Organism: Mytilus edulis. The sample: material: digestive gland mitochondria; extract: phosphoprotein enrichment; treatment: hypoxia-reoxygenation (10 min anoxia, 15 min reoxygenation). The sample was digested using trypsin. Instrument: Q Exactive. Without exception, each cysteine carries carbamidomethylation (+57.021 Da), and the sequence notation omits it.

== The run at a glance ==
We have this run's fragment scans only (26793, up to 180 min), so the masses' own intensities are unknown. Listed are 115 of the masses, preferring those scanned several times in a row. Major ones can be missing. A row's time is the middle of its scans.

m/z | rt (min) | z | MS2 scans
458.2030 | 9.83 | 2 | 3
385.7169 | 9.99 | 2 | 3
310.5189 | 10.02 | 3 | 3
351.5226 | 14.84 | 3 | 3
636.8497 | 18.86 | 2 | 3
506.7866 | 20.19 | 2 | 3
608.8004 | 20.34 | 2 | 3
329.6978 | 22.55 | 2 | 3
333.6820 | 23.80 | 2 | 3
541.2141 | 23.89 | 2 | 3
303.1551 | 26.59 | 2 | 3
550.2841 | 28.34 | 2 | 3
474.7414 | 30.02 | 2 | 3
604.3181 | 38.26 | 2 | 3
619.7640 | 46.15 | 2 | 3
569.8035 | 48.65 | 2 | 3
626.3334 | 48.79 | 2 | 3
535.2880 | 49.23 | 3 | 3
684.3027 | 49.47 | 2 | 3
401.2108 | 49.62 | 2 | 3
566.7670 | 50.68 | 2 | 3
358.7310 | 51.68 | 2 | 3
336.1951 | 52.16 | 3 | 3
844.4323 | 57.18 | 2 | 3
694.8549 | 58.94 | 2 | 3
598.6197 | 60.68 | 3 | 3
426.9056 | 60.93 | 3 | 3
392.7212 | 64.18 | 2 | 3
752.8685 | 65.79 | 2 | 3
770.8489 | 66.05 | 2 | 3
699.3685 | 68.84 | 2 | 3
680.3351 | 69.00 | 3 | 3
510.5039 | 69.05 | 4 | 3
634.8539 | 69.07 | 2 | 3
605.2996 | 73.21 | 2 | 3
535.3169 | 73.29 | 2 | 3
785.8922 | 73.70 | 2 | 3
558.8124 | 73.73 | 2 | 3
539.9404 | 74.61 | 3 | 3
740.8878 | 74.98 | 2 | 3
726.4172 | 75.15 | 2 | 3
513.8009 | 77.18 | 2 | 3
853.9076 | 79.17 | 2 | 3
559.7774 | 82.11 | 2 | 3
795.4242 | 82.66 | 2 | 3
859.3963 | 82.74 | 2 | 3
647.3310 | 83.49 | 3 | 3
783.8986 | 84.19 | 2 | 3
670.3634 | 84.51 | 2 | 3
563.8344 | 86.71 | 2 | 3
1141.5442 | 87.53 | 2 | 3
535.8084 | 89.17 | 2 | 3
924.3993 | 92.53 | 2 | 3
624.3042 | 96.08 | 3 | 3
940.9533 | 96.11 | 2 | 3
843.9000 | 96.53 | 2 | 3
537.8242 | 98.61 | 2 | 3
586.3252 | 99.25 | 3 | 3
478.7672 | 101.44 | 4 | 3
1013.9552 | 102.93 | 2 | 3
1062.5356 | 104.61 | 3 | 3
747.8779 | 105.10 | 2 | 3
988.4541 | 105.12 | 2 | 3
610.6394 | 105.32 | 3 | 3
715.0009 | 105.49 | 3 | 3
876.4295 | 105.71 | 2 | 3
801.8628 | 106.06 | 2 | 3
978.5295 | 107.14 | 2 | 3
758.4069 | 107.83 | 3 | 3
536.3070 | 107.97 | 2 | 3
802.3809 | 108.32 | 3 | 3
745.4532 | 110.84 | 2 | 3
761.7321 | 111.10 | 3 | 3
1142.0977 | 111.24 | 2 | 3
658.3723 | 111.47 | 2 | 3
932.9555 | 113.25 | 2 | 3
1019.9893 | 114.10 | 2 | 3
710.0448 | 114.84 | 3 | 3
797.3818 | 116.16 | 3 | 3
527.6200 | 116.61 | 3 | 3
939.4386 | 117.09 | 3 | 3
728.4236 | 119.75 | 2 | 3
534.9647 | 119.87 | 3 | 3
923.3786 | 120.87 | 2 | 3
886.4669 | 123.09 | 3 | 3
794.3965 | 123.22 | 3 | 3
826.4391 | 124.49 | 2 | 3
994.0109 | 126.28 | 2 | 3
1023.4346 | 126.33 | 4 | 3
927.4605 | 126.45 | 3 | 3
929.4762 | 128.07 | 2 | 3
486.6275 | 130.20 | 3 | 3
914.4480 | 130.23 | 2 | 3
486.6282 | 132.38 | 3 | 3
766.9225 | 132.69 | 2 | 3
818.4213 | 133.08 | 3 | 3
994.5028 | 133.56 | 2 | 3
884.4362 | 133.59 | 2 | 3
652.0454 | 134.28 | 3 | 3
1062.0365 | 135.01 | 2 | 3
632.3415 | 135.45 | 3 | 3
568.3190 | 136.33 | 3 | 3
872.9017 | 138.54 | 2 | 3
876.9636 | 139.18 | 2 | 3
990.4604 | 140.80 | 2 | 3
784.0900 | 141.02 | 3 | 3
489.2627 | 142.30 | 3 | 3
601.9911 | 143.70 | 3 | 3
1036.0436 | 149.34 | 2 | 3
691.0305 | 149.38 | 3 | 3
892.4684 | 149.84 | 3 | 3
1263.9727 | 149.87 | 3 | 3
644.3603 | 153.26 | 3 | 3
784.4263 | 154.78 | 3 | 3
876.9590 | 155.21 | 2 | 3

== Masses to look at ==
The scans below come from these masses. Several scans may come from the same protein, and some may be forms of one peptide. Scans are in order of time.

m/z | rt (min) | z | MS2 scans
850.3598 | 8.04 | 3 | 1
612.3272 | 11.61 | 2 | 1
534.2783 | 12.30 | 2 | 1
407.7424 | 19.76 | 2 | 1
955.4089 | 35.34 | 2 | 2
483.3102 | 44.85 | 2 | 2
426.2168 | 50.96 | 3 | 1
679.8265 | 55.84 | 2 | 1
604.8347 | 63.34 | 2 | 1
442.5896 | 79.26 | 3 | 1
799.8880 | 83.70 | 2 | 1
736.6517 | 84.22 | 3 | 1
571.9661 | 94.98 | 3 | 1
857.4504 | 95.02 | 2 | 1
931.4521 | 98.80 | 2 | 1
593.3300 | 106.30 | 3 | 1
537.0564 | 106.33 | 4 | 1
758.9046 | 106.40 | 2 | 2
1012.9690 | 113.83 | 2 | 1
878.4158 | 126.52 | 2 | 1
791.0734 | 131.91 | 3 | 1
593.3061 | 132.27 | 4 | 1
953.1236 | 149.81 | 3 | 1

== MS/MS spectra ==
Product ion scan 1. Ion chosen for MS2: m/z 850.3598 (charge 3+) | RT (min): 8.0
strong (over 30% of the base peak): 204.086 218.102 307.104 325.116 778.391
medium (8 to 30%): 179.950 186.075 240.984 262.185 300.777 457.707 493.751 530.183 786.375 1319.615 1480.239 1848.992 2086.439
Peak annotations: -
Interpretation: unknown

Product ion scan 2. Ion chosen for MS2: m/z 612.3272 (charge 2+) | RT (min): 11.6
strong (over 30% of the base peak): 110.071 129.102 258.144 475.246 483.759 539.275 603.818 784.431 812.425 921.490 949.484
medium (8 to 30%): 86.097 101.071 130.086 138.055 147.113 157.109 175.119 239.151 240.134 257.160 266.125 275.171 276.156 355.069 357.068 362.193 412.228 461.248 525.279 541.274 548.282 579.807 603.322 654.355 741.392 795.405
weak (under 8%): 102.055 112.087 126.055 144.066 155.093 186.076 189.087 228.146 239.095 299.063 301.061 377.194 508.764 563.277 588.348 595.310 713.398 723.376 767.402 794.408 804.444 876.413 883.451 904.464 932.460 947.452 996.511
Peak annotations: 86.097 is imm L/I, 101.071 is imm Q, 102.055 is imm E, 110.071 is imm H, 112.087 is imm R-NH3, 129.102 is y1-H2O+, 130.086 is y1-NH3+, 147.113 is y1+, 228.146 is b2+, 257.160 is y2-H2O+, 258.144 is y2-NH3+, 266.125 is int HQ, 275.171 is y2+, 362.193 is b7-H2O++, 412.228 is b4+, 475.246 is b9++, 539.275 is b10++, 541.274 is b5+, 603.322 is p-H2O++, 603.818 is p-NH3++, 654.355 is b6+, 713.398 is a7+, 723.376 is b7-H2O+, 741.392 is b7+, 784.431 is a8+, 794.408 is b8-H2O+, 795.405 is b8-NH3+, 812.425 is b8+, 921.490 is a9+, 932.460 is b9-NH3+, 949.484 is b9+, 996.511 is y9+
Interpretation: RAPSELSAHQK (almost certain)

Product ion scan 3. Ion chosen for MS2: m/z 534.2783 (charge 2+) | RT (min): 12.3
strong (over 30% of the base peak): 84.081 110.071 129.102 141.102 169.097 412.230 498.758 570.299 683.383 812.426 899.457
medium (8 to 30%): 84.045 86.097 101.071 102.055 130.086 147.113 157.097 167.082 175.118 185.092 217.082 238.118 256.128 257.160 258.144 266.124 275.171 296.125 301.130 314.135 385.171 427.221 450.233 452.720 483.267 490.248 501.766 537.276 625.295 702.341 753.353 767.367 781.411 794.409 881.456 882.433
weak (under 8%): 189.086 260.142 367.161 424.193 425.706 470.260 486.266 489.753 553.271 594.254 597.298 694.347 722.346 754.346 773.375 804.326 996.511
Compared with scan 2, the neutral mass is about 156.10 Da lighter. Shared peaks include scan 2's y1+, y2+ and y9+. Shifted by that mass: that scan's b4+ to 256.128 (b3+ here), b5+ to 385.171 (b4+ here).
Peak annotations: 84.045 is imm E-H2O, 84.081 is imm K-NH3, 86.097 is imm L/I, 101.071 is imm Q, 102.055 is imm E, 110.071 is imm H, 129.102 is y1-H2O+, 130.086 is y1-NH3+, 141.102 is a2+, 147.113 is y1+, 157.097 is int PS-CO, 167.082 is int PS-H2O, 169.097 is b2+, 185.092 is int PS, 189.086 is int SE-CO, 217.082 is int SE, 238.118 is b3-H2O+, 256.128 is b3+, 257.160 is y2-H2O+, 258.144 is y2-NH3+, 266.124 is int HQ, 275.171 is y2+, 296.125 is int PSE-H2O, 314.135 is int PSE, 367.161 is b4-H2O+, 385.171 is b4+, 412.230 is y3+, 424.193 is int SAHQ, 427.221 is int PSEL, 450.233 is y8++, 483.267 is y4+, 489.753 is y9-H2O++, 490.248 is y9-NH3++, 498.758 is y9++, 553.271 is y5-NH3+, 570.299 is y5+, 683.383 is y6+, 794.409 is y7-H2O+, 812.426 is y7+, 882.433 is y8-NH3+, 899.457 is y8+, 996.511 is y9+
Interpretation: APSELSAHQK (almost certain)

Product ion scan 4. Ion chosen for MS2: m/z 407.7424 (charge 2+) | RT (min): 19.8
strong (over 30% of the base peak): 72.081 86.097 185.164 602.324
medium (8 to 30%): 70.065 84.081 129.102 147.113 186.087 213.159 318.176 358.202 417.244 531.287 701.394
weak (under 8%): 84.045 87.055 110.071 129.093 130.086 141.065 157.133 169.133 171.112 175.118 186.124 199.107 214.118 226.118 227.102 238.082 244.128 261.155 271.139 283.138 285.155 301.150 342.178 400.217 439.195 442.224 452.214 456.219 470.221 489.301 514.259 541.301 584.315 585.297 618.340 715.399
Peak annotations: 72.081 is imm V, 84.081 is imm K-NH3, 86.097 is imm L/I, 87.055 is imm N, 129.102 is y1-H2O+, 130.086 is y1-NH3+, 147.113 is y1+, 171.112 is int VA, 185.164 is a2+, 186.087 is int AN, 186.124 is int NV-CO, 213.159 is b2+, 214.118 is int NV, 244.128 is y2-NH3+, 261.155 is y2+, 271.139 is int NVG, 285.155 is int VAN, 301.150 is y3-NH3+, 318.176 is y3+, 342.178 is int ANVG, 400.217 is y4-NH3+, 417.244 is y4+, 514.259 is y5-NH3+, 531.287 is y5+, 585.297 is y6-NH3+, 602.324 is y6+, 701.394 is y7+
Interpretation: LVANVGNK (almost certain)

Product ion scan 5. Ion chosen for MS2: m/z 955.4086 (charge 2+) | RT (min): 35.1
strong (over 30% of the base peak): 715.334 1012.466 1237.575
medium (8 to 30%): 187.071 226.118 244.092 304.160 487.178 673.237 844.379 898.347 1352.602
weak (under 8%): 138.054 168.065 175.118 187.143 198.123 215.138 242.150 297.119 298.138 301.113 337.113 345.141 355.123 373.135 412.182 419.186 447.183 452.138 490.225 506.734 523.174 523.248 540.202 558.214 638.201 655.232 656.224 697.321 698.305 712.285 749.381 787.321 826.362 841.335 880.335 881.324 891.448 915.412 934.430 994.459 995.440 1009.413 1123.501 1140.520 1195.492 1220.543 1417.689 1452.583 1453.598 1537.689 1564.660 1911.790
Peak annotations: 175.118 is y1+, 187.071 is b2+, 198.123 is int PQ-CO, 226.118 is int PQ, 244.092 is b3+, 298.138 is int PAE, 301.113 is int GQD, 304.160 is y2+, 345.141 is a4+, 355.123 is b4-H2O+, 373.135 is b4+, 412.182 is int PQAD, 419.186 is y3+, 490.225 is y4+, 506.734 is y9++, 523.248 is int PQPAE, 540.202 is b6-H2O+, 558.214 is b6+, 655.232 is b7-H2O+, 673.237 is b7+, 697.321 is y6-H2O+, 698.305 is y6-NH3+, 715.334 is y6+, 826.362 is y7-H2O+, 844.379 is y7+, 880.335 is b9-H2O+, 881.324 is b9-NH3+, 898.347 is b9+, 915.412 is y8+, 994.459 is y9-H2O+, 995.440 is y9-NH3+, 1012.466 is y9+, 1123.501 is y10-NH3+, 1140.520 is y10+, 1195.492 is b12+, 1220.543 is y11-NH3+, 1237.575 is y11+, 1352.602 is y12+, 1537.689 is y14+
Interpretation: GEGEGQDPQPAEPQADER (almost certain)

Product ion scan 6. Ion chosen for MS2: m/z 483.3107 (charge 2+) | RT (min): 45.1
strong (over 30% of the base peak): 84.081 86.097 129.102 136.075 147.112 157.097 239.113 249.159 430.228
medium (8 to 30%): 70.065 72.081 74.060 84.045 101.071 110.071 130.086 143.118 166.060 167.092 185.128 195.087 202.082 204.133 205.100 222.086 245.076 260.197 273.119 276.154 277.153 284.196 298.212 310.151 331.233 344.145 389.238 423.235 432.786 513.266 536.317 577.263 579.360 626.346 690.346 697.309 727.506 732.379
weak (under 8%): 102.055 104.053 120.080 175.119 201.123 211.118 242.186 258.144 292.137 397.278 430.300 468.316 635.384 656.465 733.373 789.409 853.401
Peak annotations: 72.081 is imm V, 74.060 is a1+, 84.081 is imm K-NH3, 86.097 is imm L/I, 110.071 is imm H, 129.102 is y1-H2O+, 130.086 is y1-NH3+, 147.112 is y1+, 211.118 is a2+, 239.113 is b2+, 242.186 is y2-H2O+, 260.197 is y2+, 284.196 is int LVA, 292.137 is b3-H2O+, 298.212 is int AIL, 310.151 is b3+, 331.233 is y3+, 397.278 is int AILV, 423.235 is b4+, 430.300 is y4+, 432.786 is y8++, 536.317 is b5+, 635.384 is b6+, 656.465 is y6+, 727.506 is y7+
Interpretation: THAILVALK (almost certain)

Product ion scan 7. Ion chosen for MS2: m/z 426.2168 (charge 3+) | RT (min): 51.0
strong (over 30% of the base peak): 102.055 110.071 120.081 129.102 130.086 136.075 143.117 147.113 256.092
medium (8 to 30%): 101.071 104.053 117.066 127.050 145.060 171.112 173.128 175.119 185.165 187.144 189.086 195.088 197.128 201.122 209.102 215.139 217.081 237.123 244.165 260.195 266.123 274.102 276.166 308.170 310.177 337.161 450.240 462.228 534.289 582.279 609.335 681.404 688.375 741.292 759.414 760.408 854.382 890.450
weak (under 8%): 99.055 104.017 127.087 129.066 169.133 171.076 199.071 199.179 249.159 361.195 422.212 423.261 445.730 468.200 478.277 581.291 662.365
Peak annotations: 101.071 is imm Q, 102.055 is imm E, 104.053 is imm M, 110.071 is imm H, 117.066 is int GS-CO, 127.050 is int GS-H2O, 129.102 is y1-H2O+, 130.086 is y1-NH3+, 136.075 is imm Y, 143.117 is a2+, 145.060 is int GS, 147.113 is y1+, 171.112 is b2+, 189.086 is int SE-CO, 199.071 is int SE-H2O, 209.102 is int AH, 217.081 is int SE, 256.092 is int GSE-H2O, 266.123 is int HQ, 274.102 is int GSE, 276.166 is y4++, 310.177 is y2+, 337.161 is int AHQ, 423.261 is y3+, 445.730 is y7++, 468.200 is int MAHQ, 534.289 is y4-NH3+, 582.279 is y10++, 688.375 is y5+, 759.414 is y6+, 854.382 is b8+, 890.450 is y7+
Interpretation: LGSEMAHQLYK (almost certain)

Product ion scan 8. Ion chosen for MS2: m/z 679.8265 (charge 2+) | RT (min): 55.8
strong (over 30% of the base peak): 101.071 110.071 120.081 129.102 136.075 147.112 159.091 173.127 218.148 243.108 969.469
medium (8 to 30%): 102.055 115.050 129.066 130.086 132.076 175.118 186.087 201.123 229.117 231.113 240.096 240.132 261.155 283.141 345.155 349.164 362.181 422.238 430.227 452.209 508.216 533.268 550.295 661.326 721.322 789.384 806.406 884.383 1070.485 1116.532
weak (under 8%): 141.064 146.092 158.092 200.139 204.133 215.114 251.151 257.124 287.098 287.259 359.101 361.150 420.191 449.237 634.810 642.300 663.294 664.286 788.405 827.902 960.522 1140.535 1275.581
Peak annotations: 101.071 is imm Q, 115.050 is b2+, 120.081 is imm F, 129.102 is y1-H2O+, 130.086 is y1-NH3+, 136.075 is imm Y, 147.112 is y1+, 158.092 is int GQ-CO, 186.087 is int GQ, 200.139 is y2-H2O+, 201.123 is y2-NH3+, 215.114 is a3+, 218.148 is y2+, 243.108 is b3+, 257.124 is int QQ, 422.238 is y4+, 533.268 is y5-NH3+, 550.295 is y5+, 661.326 is y6-NH3+, 663.294 is b6-H2O+, 789.384 is y7-NH3+, 806.406 is y7+, 969.469 is y8+, 1116.532 is y9+
Interpretation: GGQFYQQQGFAK (almost certain)

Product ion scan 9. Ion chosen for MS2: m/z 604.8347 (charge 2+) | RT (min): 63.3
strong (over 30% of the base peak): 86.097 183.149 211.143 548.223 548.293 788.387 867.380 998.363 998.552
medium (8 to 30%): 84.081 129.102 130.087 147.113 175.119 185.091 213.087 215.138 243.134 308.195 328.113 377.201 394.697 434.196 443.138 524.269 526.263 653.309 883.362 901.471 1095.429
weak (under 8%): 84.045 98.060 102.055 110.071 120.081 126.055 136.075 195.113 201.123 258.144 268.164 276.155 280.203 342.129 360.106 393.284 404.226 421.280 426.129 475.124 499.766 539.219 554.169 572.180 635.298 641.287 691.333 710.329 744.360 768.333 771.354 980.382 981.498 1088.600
Peak annotations: 84.045 is imm E-H2O, 86.097 is imm L/I, 102.055 is imm E, 175.119 is y1+, 183.149 is a2+, 195.113 is int PP, 211.143 is b2+, 268.164 is int LPG, 280.203 is a3+, 308.195 is b3+, 393.284 is a4+, 394.697 is y7++, 404.226 is y3+, 421.280 is b4+, 499.766 is y9++, 548.293 is y10++, 691.333 is y6+, 771.354 is y7-NH3+, 788.387 is y7+, 901.471 is y8+, 981.498 is y9-NH3+
Interpretation: LPPLPGTETQR (almost certain)
Apparently also in the isolation window: LPDDDEFTEK (2+, m/z 604.77): 147.113 is y1+, 276.155 is y2+, 377.201 is y3+, 524.269 is y4+, 653.309 is y5+, 883.362 is y7+

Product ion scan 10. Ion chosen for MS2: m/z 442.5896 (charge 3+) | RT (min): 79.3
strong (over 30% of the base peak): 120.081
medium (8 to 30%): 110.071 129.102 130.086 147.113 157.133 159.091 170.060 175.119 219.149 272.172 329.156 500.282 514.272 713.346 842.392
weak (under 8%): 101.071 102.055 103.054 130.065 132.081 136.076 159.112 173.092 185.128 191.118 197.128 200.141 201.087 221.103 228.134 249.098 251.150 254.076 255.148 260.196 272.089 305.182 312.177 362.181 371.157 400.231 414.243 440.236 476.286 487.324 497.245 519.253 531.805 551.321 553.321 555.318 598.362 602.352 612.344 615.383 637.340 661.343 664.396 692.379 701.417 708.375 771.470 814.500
Peak annotations: 101.071 is imm Q, 110.071 is imm H, 120.081 is imm F, 129.102 is y1-H2O+, 130.086 is y1-NH3+, 147.113 is y1+, 219.149 is a2+, 260.196 is y2+, 476.286 is y8++, 487.324 is y4+, 531.805 is y9-NH3++, 602.352 is y5+, 701.417 is y6+, 814.500 is y7+
Interpretation: FVQHLVDNIIK (almost certain)

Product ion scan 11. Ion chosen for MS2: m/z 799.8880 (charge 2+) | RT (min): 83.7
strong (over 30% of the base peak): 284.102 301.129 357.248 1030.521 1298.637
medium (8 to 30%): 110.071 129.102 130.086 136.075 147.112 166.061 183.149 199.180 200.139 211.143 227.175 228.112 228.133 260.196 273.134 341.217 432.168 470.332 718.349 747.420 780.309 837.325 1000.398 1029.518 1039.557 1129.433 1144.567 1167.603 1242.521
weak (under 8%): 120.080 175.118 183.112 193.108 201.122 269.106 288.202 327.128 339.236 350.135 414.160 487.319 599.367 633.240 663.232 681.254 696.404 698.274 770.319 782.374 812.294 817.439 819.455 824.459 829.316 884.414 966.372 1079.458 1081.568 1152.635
Peak annotations: 110.071 is imm H, 120.080 is imm F, 129.102 is y1-H2O+, 130.086 is y1-NH3+, 136.075 is imm Y, 147.112 is y1+, 183.149 is int IP-CO, 211.143 is int IP, 260.196 is y2+, 269.106 is int HM, 273.134 is a2+, 301.129 is b2+, 339.236 is y3-H2O+, 350.135 is int GYE, 357.248 is y3+, 414.160 is b3-H2O+, 432.168 is b3+, 470.332 is y4+, 599.367 is y5+, 633.240 is b5+, 718.349 is y12++, 780.309 is b6+, 819.455 is y7+, 837.325 is b7+, 1000.398 is b8+, 1129.433 is b9+, 1167.603 is y10+, 1242.521 is b10+, 1298.637 is y11+
Interpretation: YHMSNFGYEIPIK (almost certain)
Apparently also in the isolation window: LINLNPDNSEVQIK (2+, m/z 798.93): 227.175 is b2+, 341.217 is b3+, 487.319 is y4+, 817.439 is y7+, 1029.518 is y9+

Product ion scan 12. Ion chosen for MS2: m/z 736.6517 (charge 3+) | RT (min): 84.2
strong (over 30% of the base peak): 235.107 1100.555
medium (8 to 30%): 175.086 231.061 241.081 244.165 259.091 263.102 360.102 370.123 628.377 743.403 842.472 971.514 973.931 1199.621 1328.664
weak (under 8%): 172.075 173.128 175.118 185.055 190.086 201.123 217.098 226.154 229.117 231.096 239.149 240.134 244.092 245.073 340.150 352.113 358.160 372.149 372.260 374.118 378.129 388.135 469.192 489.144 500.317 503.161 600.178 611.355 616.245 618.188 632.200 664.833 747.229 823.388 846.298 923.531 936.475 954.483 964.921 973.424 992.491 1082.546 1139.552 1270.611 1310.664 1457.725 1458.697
Peak annotations: 201.123 is int EV-CO, 226.154 is y2-H2O+, 229.117 is int EV, 231.061 is int DD, 231.096 is int EE-CO, 235.107 is a2+, 241.081 is int EE-H2O, 244.092 is int DQ, 244.165 is y2+, 259.091 is int EE, 263.102 is b2+, 340.150 is int EEV-H2O, 358.160 is int EEV, 360.102 is int DDE, 370.123 is int EEE-H2O, 372.149 is int DQQ, 372.260 is y3+, 374.118 is int DEE, 378.129 is b3+, 388.135 is int EEE, 489.144 is int DDEE, 500.317 is y4+, 503.161 is int DEEE, 611.355 is y5-NH3+, 628.377 is y5+, 664.833 is y11++, 743.403 is y6+, 842.472 is y7+, 954.483 is y8-NH3+, 964.921 is y16-NH3++, 971.514 is y8+, 973.424 is y16++, 973.931 is y16++ 13C, 1082.546 is y9-H2O+, 1100.555 is y9+, 1199.621 is y10+, 1310.664 is y11-H2O+, 1328.664 is y11+, 1457.725 is y12+
Interpretation: DFDDEEEEVEEVDQQKPK (almost certain)

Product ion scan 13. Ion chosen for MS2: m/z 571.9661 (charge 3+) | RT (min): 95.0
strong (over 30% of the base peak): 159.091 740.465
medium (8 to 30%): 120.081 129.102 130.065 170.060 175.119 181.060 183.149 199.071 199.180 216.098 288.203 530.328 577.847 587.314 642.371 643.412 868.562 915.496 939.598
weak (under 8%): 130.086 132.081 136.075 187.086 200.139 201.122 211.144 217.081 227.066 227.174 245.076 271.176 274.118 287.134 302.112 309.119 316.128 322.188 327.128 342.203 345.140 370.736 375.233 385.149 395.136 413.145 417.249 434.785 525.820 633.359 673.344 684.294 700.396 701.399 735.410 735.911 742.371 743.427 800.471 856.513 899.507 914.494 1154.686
Peak annotations: 159.091 is imm W, 175.119 is y1+, 183.149 is int PI-CO, 200.139 is int AK, 211.144 is int PI, 216.098 is int SQ, 217.081 is a2+, 227.066 is b2-H2O+, 245.076 is b2+, 271.176 is y2-NH3+, 274.118 is int DW-CO, 287.134 is int SQA, 288.203 is y2+, 302.112 is int DW, 316.128 is int WE, 327.128 is int ESQ-H2O, 345.140 is int ESQ, 370.736 is y6++, 413.145 is b3-H2O+, 417.249 is y3+, 434.785 is y7++, 525.820 is y9-NH3++, 530.328 is y4+, 577.847 is y10++, 633.359 is y11-H2O++, 642.371 is y11++, 643.412 is y5+, 735.410 is y12++, 735.911 is y12++ 13C, 740.465 is y6+, 868.562 is y7+, 939.598 is y8+, 1154.686 is y10+
Interpretation: EDWESQAKPIIELR (almost certain)
Apparently also in the isolation window: IIDVIPDSIR (2+, m/z 570.84): 227.174 is b2+, 342.203 is b3+, 375.233 is y3+, 587.314 is y5+, 700.396 is y6+, 914.494 is y8+

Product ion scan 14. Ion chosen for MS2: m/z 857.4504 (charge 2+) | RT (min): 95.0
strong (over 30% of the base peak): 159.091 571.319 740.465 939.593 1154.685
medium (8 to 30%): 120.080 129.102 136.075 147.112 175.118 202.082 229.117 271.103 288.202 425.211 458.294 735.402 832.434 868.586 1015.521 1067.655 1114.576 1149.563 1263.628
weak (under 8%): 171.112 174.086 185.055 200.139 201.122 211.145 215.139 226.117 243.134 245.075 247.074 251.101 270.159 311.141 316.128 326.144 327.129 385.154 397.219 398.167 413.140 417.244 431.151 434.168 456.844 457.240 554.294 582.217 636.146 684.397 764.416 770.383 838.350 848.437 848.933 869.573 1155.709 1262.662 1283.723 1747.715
Same neutral mass as scan 13, at another charge and at about the same time. Recurring here: scan 13's b2+, y1+, y2+, y3+, y6+, y8+, y10+ and y12++.
Peak annotations: 159.091 is imm W, 175.118 is y1+, 200.139 is int AK, 215.139 is int IE-CO, 243.134 is int IE, 245.075 is b2+, 288.202 is y2+, 316.128 is int WE, 413.140 is b3-H2O+, 417.244 is y3+, 431.151 is b3+, 735.402 is y12++, 740.465 is y6+, 770.383 is b13++, 848.437 is p-H2O++, 848.933 is p-NH3++, 939.593 is y8+, 1067.655 is y9+, 1154.685 is y10+, 1283.723 is y11+
Interpretation: EDWESQAKPIIELR (highly likely)

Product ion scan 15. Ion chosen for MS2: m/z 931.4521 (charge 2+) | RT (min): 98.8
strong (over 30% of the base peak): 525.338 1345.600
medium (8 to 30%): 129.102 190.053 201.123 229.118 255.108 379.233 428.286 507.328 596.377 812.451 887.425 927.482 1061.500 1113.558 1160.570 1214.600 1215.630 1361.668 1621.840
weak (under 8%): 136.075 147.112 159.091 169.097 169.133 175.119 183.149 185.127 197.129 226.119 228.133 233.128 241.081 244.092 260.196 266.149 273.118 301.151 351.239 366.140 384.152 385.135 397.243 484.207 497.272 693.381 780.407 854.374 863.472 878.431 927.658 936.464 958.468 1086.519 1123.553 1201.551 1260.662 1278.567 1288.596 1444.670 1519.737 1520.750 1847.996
Peak annotations: 129.102 is y1-H2O+, 147.112 is y1+, 159.091 is imm W, 169.097 is int AP, 201.123 is a2+, 229.118 is b2+, 244.092 is int EN, 255.108 is int NGT-H2O, 260.196 is y2+, 266.149 is int APP, 273.118 is int NGT, 379.233 is int PPAL, 428.286 is y4+, 484.207 is b5-NH3+, 525.338 is y5+, 596.377 is y6+, 812.451 is y8+, 927.482 is y9+, 1113.558 is y10+, 1214.600 is y11+, 1361.668 is y12+, 1519.737 is y14+, 1520.750 is y14+ 13C
Interpretation: VENGTFTWDSEAPPALK (almost certain)
Apparently also in the isolation window: AISFVGSDQAGSYIYER (2+, m/z 931.95): 175.119 is y1+, 185.127 is b2+, 887.425 is y7+, 1086.519 is y9+, 1201.551 is y10+, 1345.600 is y12+, 1444.670 is y13+

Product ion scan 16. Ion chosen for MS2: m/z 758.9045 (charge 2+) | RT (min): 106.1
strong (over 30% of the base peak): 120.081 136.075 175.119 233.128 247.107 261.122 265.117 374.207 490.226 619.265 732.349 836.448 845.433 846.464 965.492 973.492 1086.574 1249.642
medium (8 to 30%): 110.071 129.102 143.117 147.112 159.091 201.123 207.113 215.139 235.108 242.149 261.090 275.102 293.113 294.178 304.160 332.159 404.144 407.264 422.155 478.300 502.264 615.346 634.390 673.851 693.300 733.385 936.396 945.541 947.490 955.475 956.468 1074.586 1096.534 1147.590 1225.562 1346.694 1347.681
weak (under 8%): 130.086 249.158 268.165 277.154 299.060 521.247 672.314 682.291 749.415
Peak annotations: 136.075 is imm Y, 143.117 is a2+, 175.119 is y1+, 233.128 is int PY-CO, 242.149 is int LQ, 249.158 is int YL-CO, 261.122 is int PY, 268.165 is b3+, 277.154 is int YL, 304.160 is y2+, 332.159 is int APY, 374.207 is int PYL, 490.226 is y4+, 502.264 is int PYLQ, 615.346 is int PYLQL, 619.265 is y5+, 673.851 is y11++, 732.349 is y6+, 845.433 is y7+, 955.475 is y8-H2O+, 956.468 is y8-NH3+, 973.492 is y8+, 1086.574 is y9+, 1249.642 is y10+, 1346.694 is y11+
Interpretation: VAPYLQLIEGEER (almost certain)

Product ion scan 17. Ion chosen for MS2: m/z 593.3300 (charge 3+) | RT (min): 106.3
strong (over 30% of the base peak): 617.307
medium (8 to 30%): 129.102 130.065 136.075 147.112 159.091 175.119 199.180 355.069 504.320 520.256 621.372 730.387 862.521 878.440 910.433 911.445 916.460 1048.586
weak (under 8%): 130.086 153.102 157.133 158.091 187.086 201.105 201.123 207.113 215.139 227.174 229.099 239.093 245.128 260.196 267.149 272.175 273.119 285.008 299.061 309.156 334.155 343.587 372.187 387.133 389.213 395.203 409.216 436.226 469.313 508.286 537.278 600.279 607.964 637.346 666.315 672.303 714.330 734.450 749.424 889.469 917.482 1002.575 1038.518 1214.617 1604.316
Peak annotations: 158.091 is y1-NH3+, 159.091 is imm W, 175.119 is y1+, 199.180 is a2+, 201.105 is int PM-CO, 201.123 is int VT, 227.174 is b2+, 229.099 is int PM, 273.119 is y2-NH3+, 309.156 is y5++, 372.187 is y3-NH3+, 389.213 is y3+, 395.203 is int VTHG, 409.216 is int THGI, 436.226 is int HGIQ, 520.256 is y4+, 600.279 is y5-NH3+, 617.307 is y5+, 621.372 is b6+, 730.387 is y6+, 734.450 is b7+, 862.521 is b8+, 916.460 is y7+, 1048.586 is b9+, 1214.617 is y10+
Interpretation: ILVTHGIQWLPMVDR (almost certain)

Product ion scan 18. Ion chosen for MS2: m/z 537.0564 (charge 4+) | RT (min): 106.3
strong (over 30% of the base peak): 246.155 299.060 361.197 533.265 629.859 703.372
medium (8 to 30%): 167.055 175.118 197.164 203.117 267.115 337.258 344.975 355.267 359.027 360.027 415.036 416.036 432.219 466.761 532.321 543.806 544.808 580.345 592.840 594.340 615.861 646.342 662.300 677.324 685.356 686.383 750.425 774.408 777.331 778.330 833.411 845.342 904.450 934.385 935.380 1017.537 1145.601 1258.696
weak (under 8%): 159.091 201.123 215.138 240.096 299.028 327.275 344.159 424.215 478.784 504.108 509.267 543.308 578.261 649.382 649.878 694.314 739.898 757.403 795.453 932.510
Peak annotations: 175.118 is y1+, 215.138 is int LT, 246.155 is y2+, 327.275 is a3+, 337.258 is b3-H2O+, 344.159 is y3-NH3+, 355.267 is b3+, 432.219 is y4+, 466.761 is b8++, 533.265 is y5+, 544.808 is b10++, 594.340 is b11++, 629.859 is b12++, 646.342 is y6+, 677.324 is int PIDDHV, 685.356 is y7-H2O+, 703.372 is y7+, 750.425 is b15++, 774.408 is y8+, 795.453 is b7+, 932.510 is b8+, 1258.696 is b12+
Interpretation: KILPIDDHVGVAIAGLTADAR (almost certain)

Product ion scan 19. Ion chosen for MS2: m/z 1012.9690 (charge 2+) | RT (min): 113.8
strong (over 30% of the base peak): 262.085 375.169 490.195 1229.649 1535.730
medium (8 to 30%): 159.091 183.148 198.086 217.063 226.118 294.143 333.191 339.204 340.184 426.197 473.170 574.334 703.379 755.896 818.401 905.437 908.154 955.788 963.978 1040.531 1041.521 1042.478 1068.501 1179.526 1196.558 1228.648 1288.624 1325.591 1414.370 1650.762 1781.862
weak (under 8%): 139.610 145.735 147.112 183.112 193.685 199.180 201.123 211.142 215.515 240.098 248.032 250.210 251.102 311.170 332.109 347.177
Peak annotations: 147.112 is y1+, 159.091 is imm W, 183.148 is int PI-CO, 198.086 is b2-CH4SO+, 211.142 is int PI, 251.102 is int YS, 262.085 is b2+, 311.170 is b3-CH4SO+, 332.109 is int SDE, 333.191 is y2+, 340.184 is int PIE, 347.177 is a3+, 375.169 is b3+, 426.197 is b4-CH4SO+, 473.170 is b4-NH3+, 490.195 is b4+, 574.334 is y4+, 703.379 is y5+, 818.401 is y6+, 905.437 is y7+, 1068.501 is y8+, 1179.526 is y9-NH3+, 1196.558 is y9+, 1325.591 is y10+, 1535.730 is y12+, 1650.762 is y13+
Interpretation: M[Oxidation]NLDPIEQYSDEQLWK (almost certain)

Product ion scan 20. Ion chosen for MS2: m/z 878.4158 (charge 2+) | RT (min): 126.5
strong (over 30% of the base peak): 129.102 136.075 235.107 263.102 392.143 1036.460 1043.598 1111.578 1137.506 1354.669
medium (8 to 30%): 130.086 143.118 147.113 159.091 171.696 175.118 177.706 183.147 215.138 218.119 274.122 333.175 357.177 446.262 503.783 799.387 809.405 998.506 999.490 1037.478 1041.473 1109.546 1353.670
Peak annotations: 129.102 is y1-H2O+, 130.086 is y1-NH3+, 147.113 is y1+, 215.138 is int LT, 235.107 is a2+, 263.102 is b2+, 333.175 is y3+, 392.143 is b3+, 446.262 is y4+, 1036.460 is y10+, 1137.506 is y11+
Interpretation: DFEILTGGDMTEIGEK picked at isotope +1 (highly likely)

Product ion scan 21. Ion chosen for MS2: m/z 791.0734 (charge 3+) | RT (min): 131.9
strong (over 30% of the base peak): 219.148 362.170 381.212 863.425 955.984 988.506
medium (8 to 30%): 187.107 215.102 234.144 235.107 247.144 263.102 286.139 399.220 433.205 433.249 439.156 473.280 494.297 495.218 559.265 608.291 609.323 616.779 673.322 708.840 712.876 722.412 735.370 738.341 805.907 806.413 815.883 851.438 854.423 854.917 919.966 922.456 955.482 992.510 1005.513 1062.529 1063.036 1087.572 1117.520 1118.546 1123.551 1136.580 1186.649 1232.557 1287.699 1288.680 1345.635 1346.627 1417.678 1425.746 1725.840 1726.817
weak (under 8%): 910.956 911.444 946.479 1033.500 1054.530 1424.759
Peak annotations: 187.107 is int DV-CO, 215.102 is int DV, 219.148 is a2+, 234.144 is y2+, 235.107 is int FS, 247.144 is b2+, 263.102 is int FD, 286.139 is int DVA, 362.170 is b3+, 381.212 is y3+, 399.220 is int DVAL, 433.205 is int FDVA, 439.156 is int N[Deamidated]GEH, 494.297 is y4+, 495.218 is int HELD, 609.323 is y5+, 712.876 is y12++, 722.412 is y6+, 805.907 is y14++, 806.413 is y14++ 13C, 851.438 is y7+, 854.423 is y15-H2O++, 854.917 is y15-NH3++, 863.425 is y15++, 910.956 is y16-H2O++, 911.444 is y16-NH3++, 919.966 is y16++, 946.479 is y17-H2O++, 955.482 is y17++, 955.984 is y17++ 13C, 988.506 is y8+, 1062.529 is y19++, 1063.036 is y19++ 13C, 1087.572 is y9+, 1186.649 is y10+, 1287.699 is y11+, 1424.759 is y12+, 1725.840 is y15+
Interpretation: VFDVALN[Deamidated]GEHTVVHELDIFSK picked at isotope +1 (highly likely)

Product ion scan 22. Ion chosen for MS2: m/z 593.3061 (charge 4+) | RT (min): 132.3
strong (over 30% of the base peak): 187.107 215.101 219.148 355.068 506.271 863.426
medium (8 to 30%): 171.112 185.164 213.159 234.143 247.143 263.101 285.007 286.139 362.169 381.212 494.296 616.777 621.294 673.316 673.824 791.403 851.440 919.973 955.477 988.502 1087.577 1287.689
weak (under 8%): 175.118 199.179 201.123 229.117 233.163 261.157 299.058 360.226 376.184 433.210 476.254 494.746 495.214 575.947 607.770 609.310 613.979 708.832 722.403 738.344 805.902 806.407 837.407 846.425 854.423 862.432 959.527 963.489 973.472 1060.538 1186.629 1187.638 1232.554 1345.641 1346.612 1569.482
Peak annotations: 219.148 is a2+, 234.143 is y2+, 247.143 is b2+, 286.139 is int DVA, 362.169 is b3+, 376.184 is int DIF, 381.212 is y3+, 494.296 is y4+, 494.746 is y8++, 495.214 is int HELD, 575.947 is y15+++, 609.310 is y5+, 722.403 is y6+, 805.902 is y14++, 806.407 is y14++ 13C, 851.440 is y7+, 854.423 is y15-H2O++, 863.426 is y15++, 919.973 is y16++, 955.477 is y17++, 988.502 is y8+, 1087.577 is y9+, 1186.629 is y10+, 1187.638 is y10+ 13C, 1287.689 is y11+
Interpretation: VFDVALN[Deamidated]GEHTVVHELDIFSK (highly likely)

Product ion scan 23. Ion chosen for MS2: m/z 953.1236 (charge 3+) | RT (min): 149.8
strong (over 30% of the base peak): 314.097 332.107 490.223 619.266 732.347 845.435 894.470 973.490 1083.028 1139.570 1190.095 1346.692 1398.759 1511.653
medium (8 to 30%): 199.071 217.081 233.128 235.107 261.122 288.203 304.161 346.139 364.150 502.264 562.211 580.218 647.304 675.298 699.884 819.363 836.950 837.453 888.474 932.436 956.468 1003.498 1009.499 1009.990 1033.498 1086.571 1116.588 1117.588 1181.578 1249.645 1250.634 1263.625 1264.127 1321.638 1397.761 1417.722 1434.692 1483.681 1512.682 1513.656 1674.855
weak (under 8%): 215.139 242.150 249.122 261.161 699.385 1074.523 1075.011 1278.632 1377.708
Relative to scan 16, the neutral mass is about 1340.55 Da heavier. Shared peaks include that scan's y4+, y5+, y6+, y7+, y8+, y9+, y10+ and y11+.
Peak annotations: 199.071 is b2-H2O+, 215.139 is int TI, 217.081 is b2+, 233.128 is int PY-CO, 242.150 is int LQ, 249.122 is int FT, 261.122 is int PY, 261.161 is int IF, 304.161 is y2+, 314.097 is b3-H2O+, 332.107 is b3+, 346.139 is int TDF-H2O, 364.150 is int TDF, 490.223 is y4+, 502.264 is int PYLQ, 562.211 is b5-H2O+, 580.218 is b5+, 619.266 is y5+, 675.298 is b6-H2O+, 732.347 is y6+, 836.950 is y14++, 837.453 is y14++ 13C, 845.435 is y7+, 894.470 is y15++, 956.468 is y8-NH3+, 973.490 is y8+, 1009.499 is y17++, 1074.523 is y18-NH3++, 1083.028 is y18++, 1086.571 is y9+, 1139.570 is y19++, 1181.578 is y20-NH3++, 1190.095 is y20++, 1249.645 is y10+, 1263.625 is y21++, 1264.127 is y21++ 13C, 1346.692 is y11+, 1417.722 is y12+, 1511.653 is b13+
Interpretation: DTDFTIFDDDRVAPYLQLIEGEER (almost certain)

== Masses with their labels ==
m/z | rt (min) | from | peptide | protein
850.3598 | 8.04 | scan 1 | unknown | -
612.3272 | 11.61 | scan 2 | RAPSELSAHQK | Proteasome subunit alpha type (A0A8S3UDK6)
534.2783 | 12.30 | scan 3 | APSELSAHQK | Proteasome subunit alpha type (A0A8S3UDK6)
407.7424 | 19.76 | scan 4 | LVANVGNK | Proteasome subunit alpha type (A0A8S3UDK6)
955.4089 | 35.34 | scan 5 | GEGEGQDPQPAEPQADER | Proteasome subunit alpha type (A0A8S3UDK6)
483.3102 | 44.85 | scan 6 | THAILVALK | Proteasome subunit alpha type (A0A8S3UDK6)
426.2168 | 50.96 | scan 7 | LGSEMAHQLYK | ELMO1 (A0A8S3R6S7)
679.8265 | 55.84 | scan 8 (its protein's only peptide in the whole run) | GGQFYQQQGFAK | DNAJC30 (A0A8S3PQD1) (rests on one peptide)
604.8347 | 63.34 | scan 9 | LPPLPGTETQR | Malectin-B,Malectin-A,Malectin (A0A8S3Q367)
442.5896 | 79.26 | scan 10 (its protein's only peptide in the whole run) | FVQHLVDNIIK | SLC35A1_2_3 (A0A8S3VPP1) (rests on one peptide)
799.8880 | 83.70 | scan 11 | YHMSNFGYEIPIK | Malectin-B,Malectin-A,Malectin (A0A8S3Q367)
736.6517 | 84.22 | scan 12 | DFDDEEEEVEEVDQQKPK | Malectin-B,Malectin-A,Malectin (A0A8S3Q367)
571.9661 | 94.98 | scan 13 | EDWESQAKPIIELR | ELMO1 (A0A8S3R6S7)
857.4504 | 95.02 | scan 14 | EDWESQAKPIIELR | ELMO1 (A0A8S3R6S7)
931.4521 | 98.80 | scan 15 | VENGTFTWDSEAPPALK | ABC-type glutathione-S-conjugate transporter (A0A8S3PYI9)
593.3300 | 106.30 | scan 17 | ILVTHGIQWLPMVDR | ABC-type glutathione-S-conjugate transporter (A0A8S3PYI9)
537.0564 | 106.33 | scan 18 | KILPIDDHVGVAIAGLTADAR | Proteasome subunit alpha type (A0A8S3UDK6)
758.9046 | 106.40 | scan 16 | VAPYLQLIEGEER | Proteasome subunit alpha type (A0A8S3UDK6)
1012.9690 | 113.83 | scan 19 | M[Oxidation]NLDPIEQYSDEQLWK | ABC-type glutathione-S-conjugate transporter (A0A8S3PYI9)
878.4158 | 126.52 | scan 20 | DFEILTGGDMTEIGEK picked at isotope +1 | ABC-type glutathione-S-conjugate transporter (A0A8S3PYI9)
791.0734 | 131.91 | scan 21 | VFDVALN[Deamidated]GEHTVVHELDIFSK picked at isotope +1 | Malectin-B,Malectin-A,Malectin (A0A8S3Q367)
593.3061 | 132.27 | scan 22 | VFDVALN[Deamidated]GEHTVVHELDIFSK | Malectin-B,Malectin-A,Malectin (A0A8S3Q367)
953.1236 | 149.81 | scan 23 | DTDFTIFDDDRVAPYLQLIEGEER | Proteasome subunit alpha type (A0A8S3UDK6)

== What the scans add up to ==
- Scans 2, 3, 4, 5, 6, 16, 18 and 23: 8 peptides of Proteasome subunit alpha type (MEDL_52999, A0A8S3UDK6). These scans cover residues 42-82, 108-115, 218-241 and 266-283 of its 286 residues.
- Scans 7, 13 and 14: 2 peptides of ELMO1 (MEDL_18396, A0A8S3R6S7). These scans cover residues 307-317 and 504-517 of its 705 residues.
- Scans 9, 11, 12, 21 and 22: 4 peptides of Malectin-B,Malectin-A,Malectin (MEDL_4312, A0A8S3Q367). These scans cover residues 99-111, 134-154 and 218-246 of its 288 residues.
- Scans 15, 17, 19 and 20: 4 peptides of ABC-type glutathione-S-conjugate transporter (MEDL_3617, A0A8S3PYI9). These scans cover residues 291-307, 394-409, 468-482 and 1034-1049 of its 1181 residues.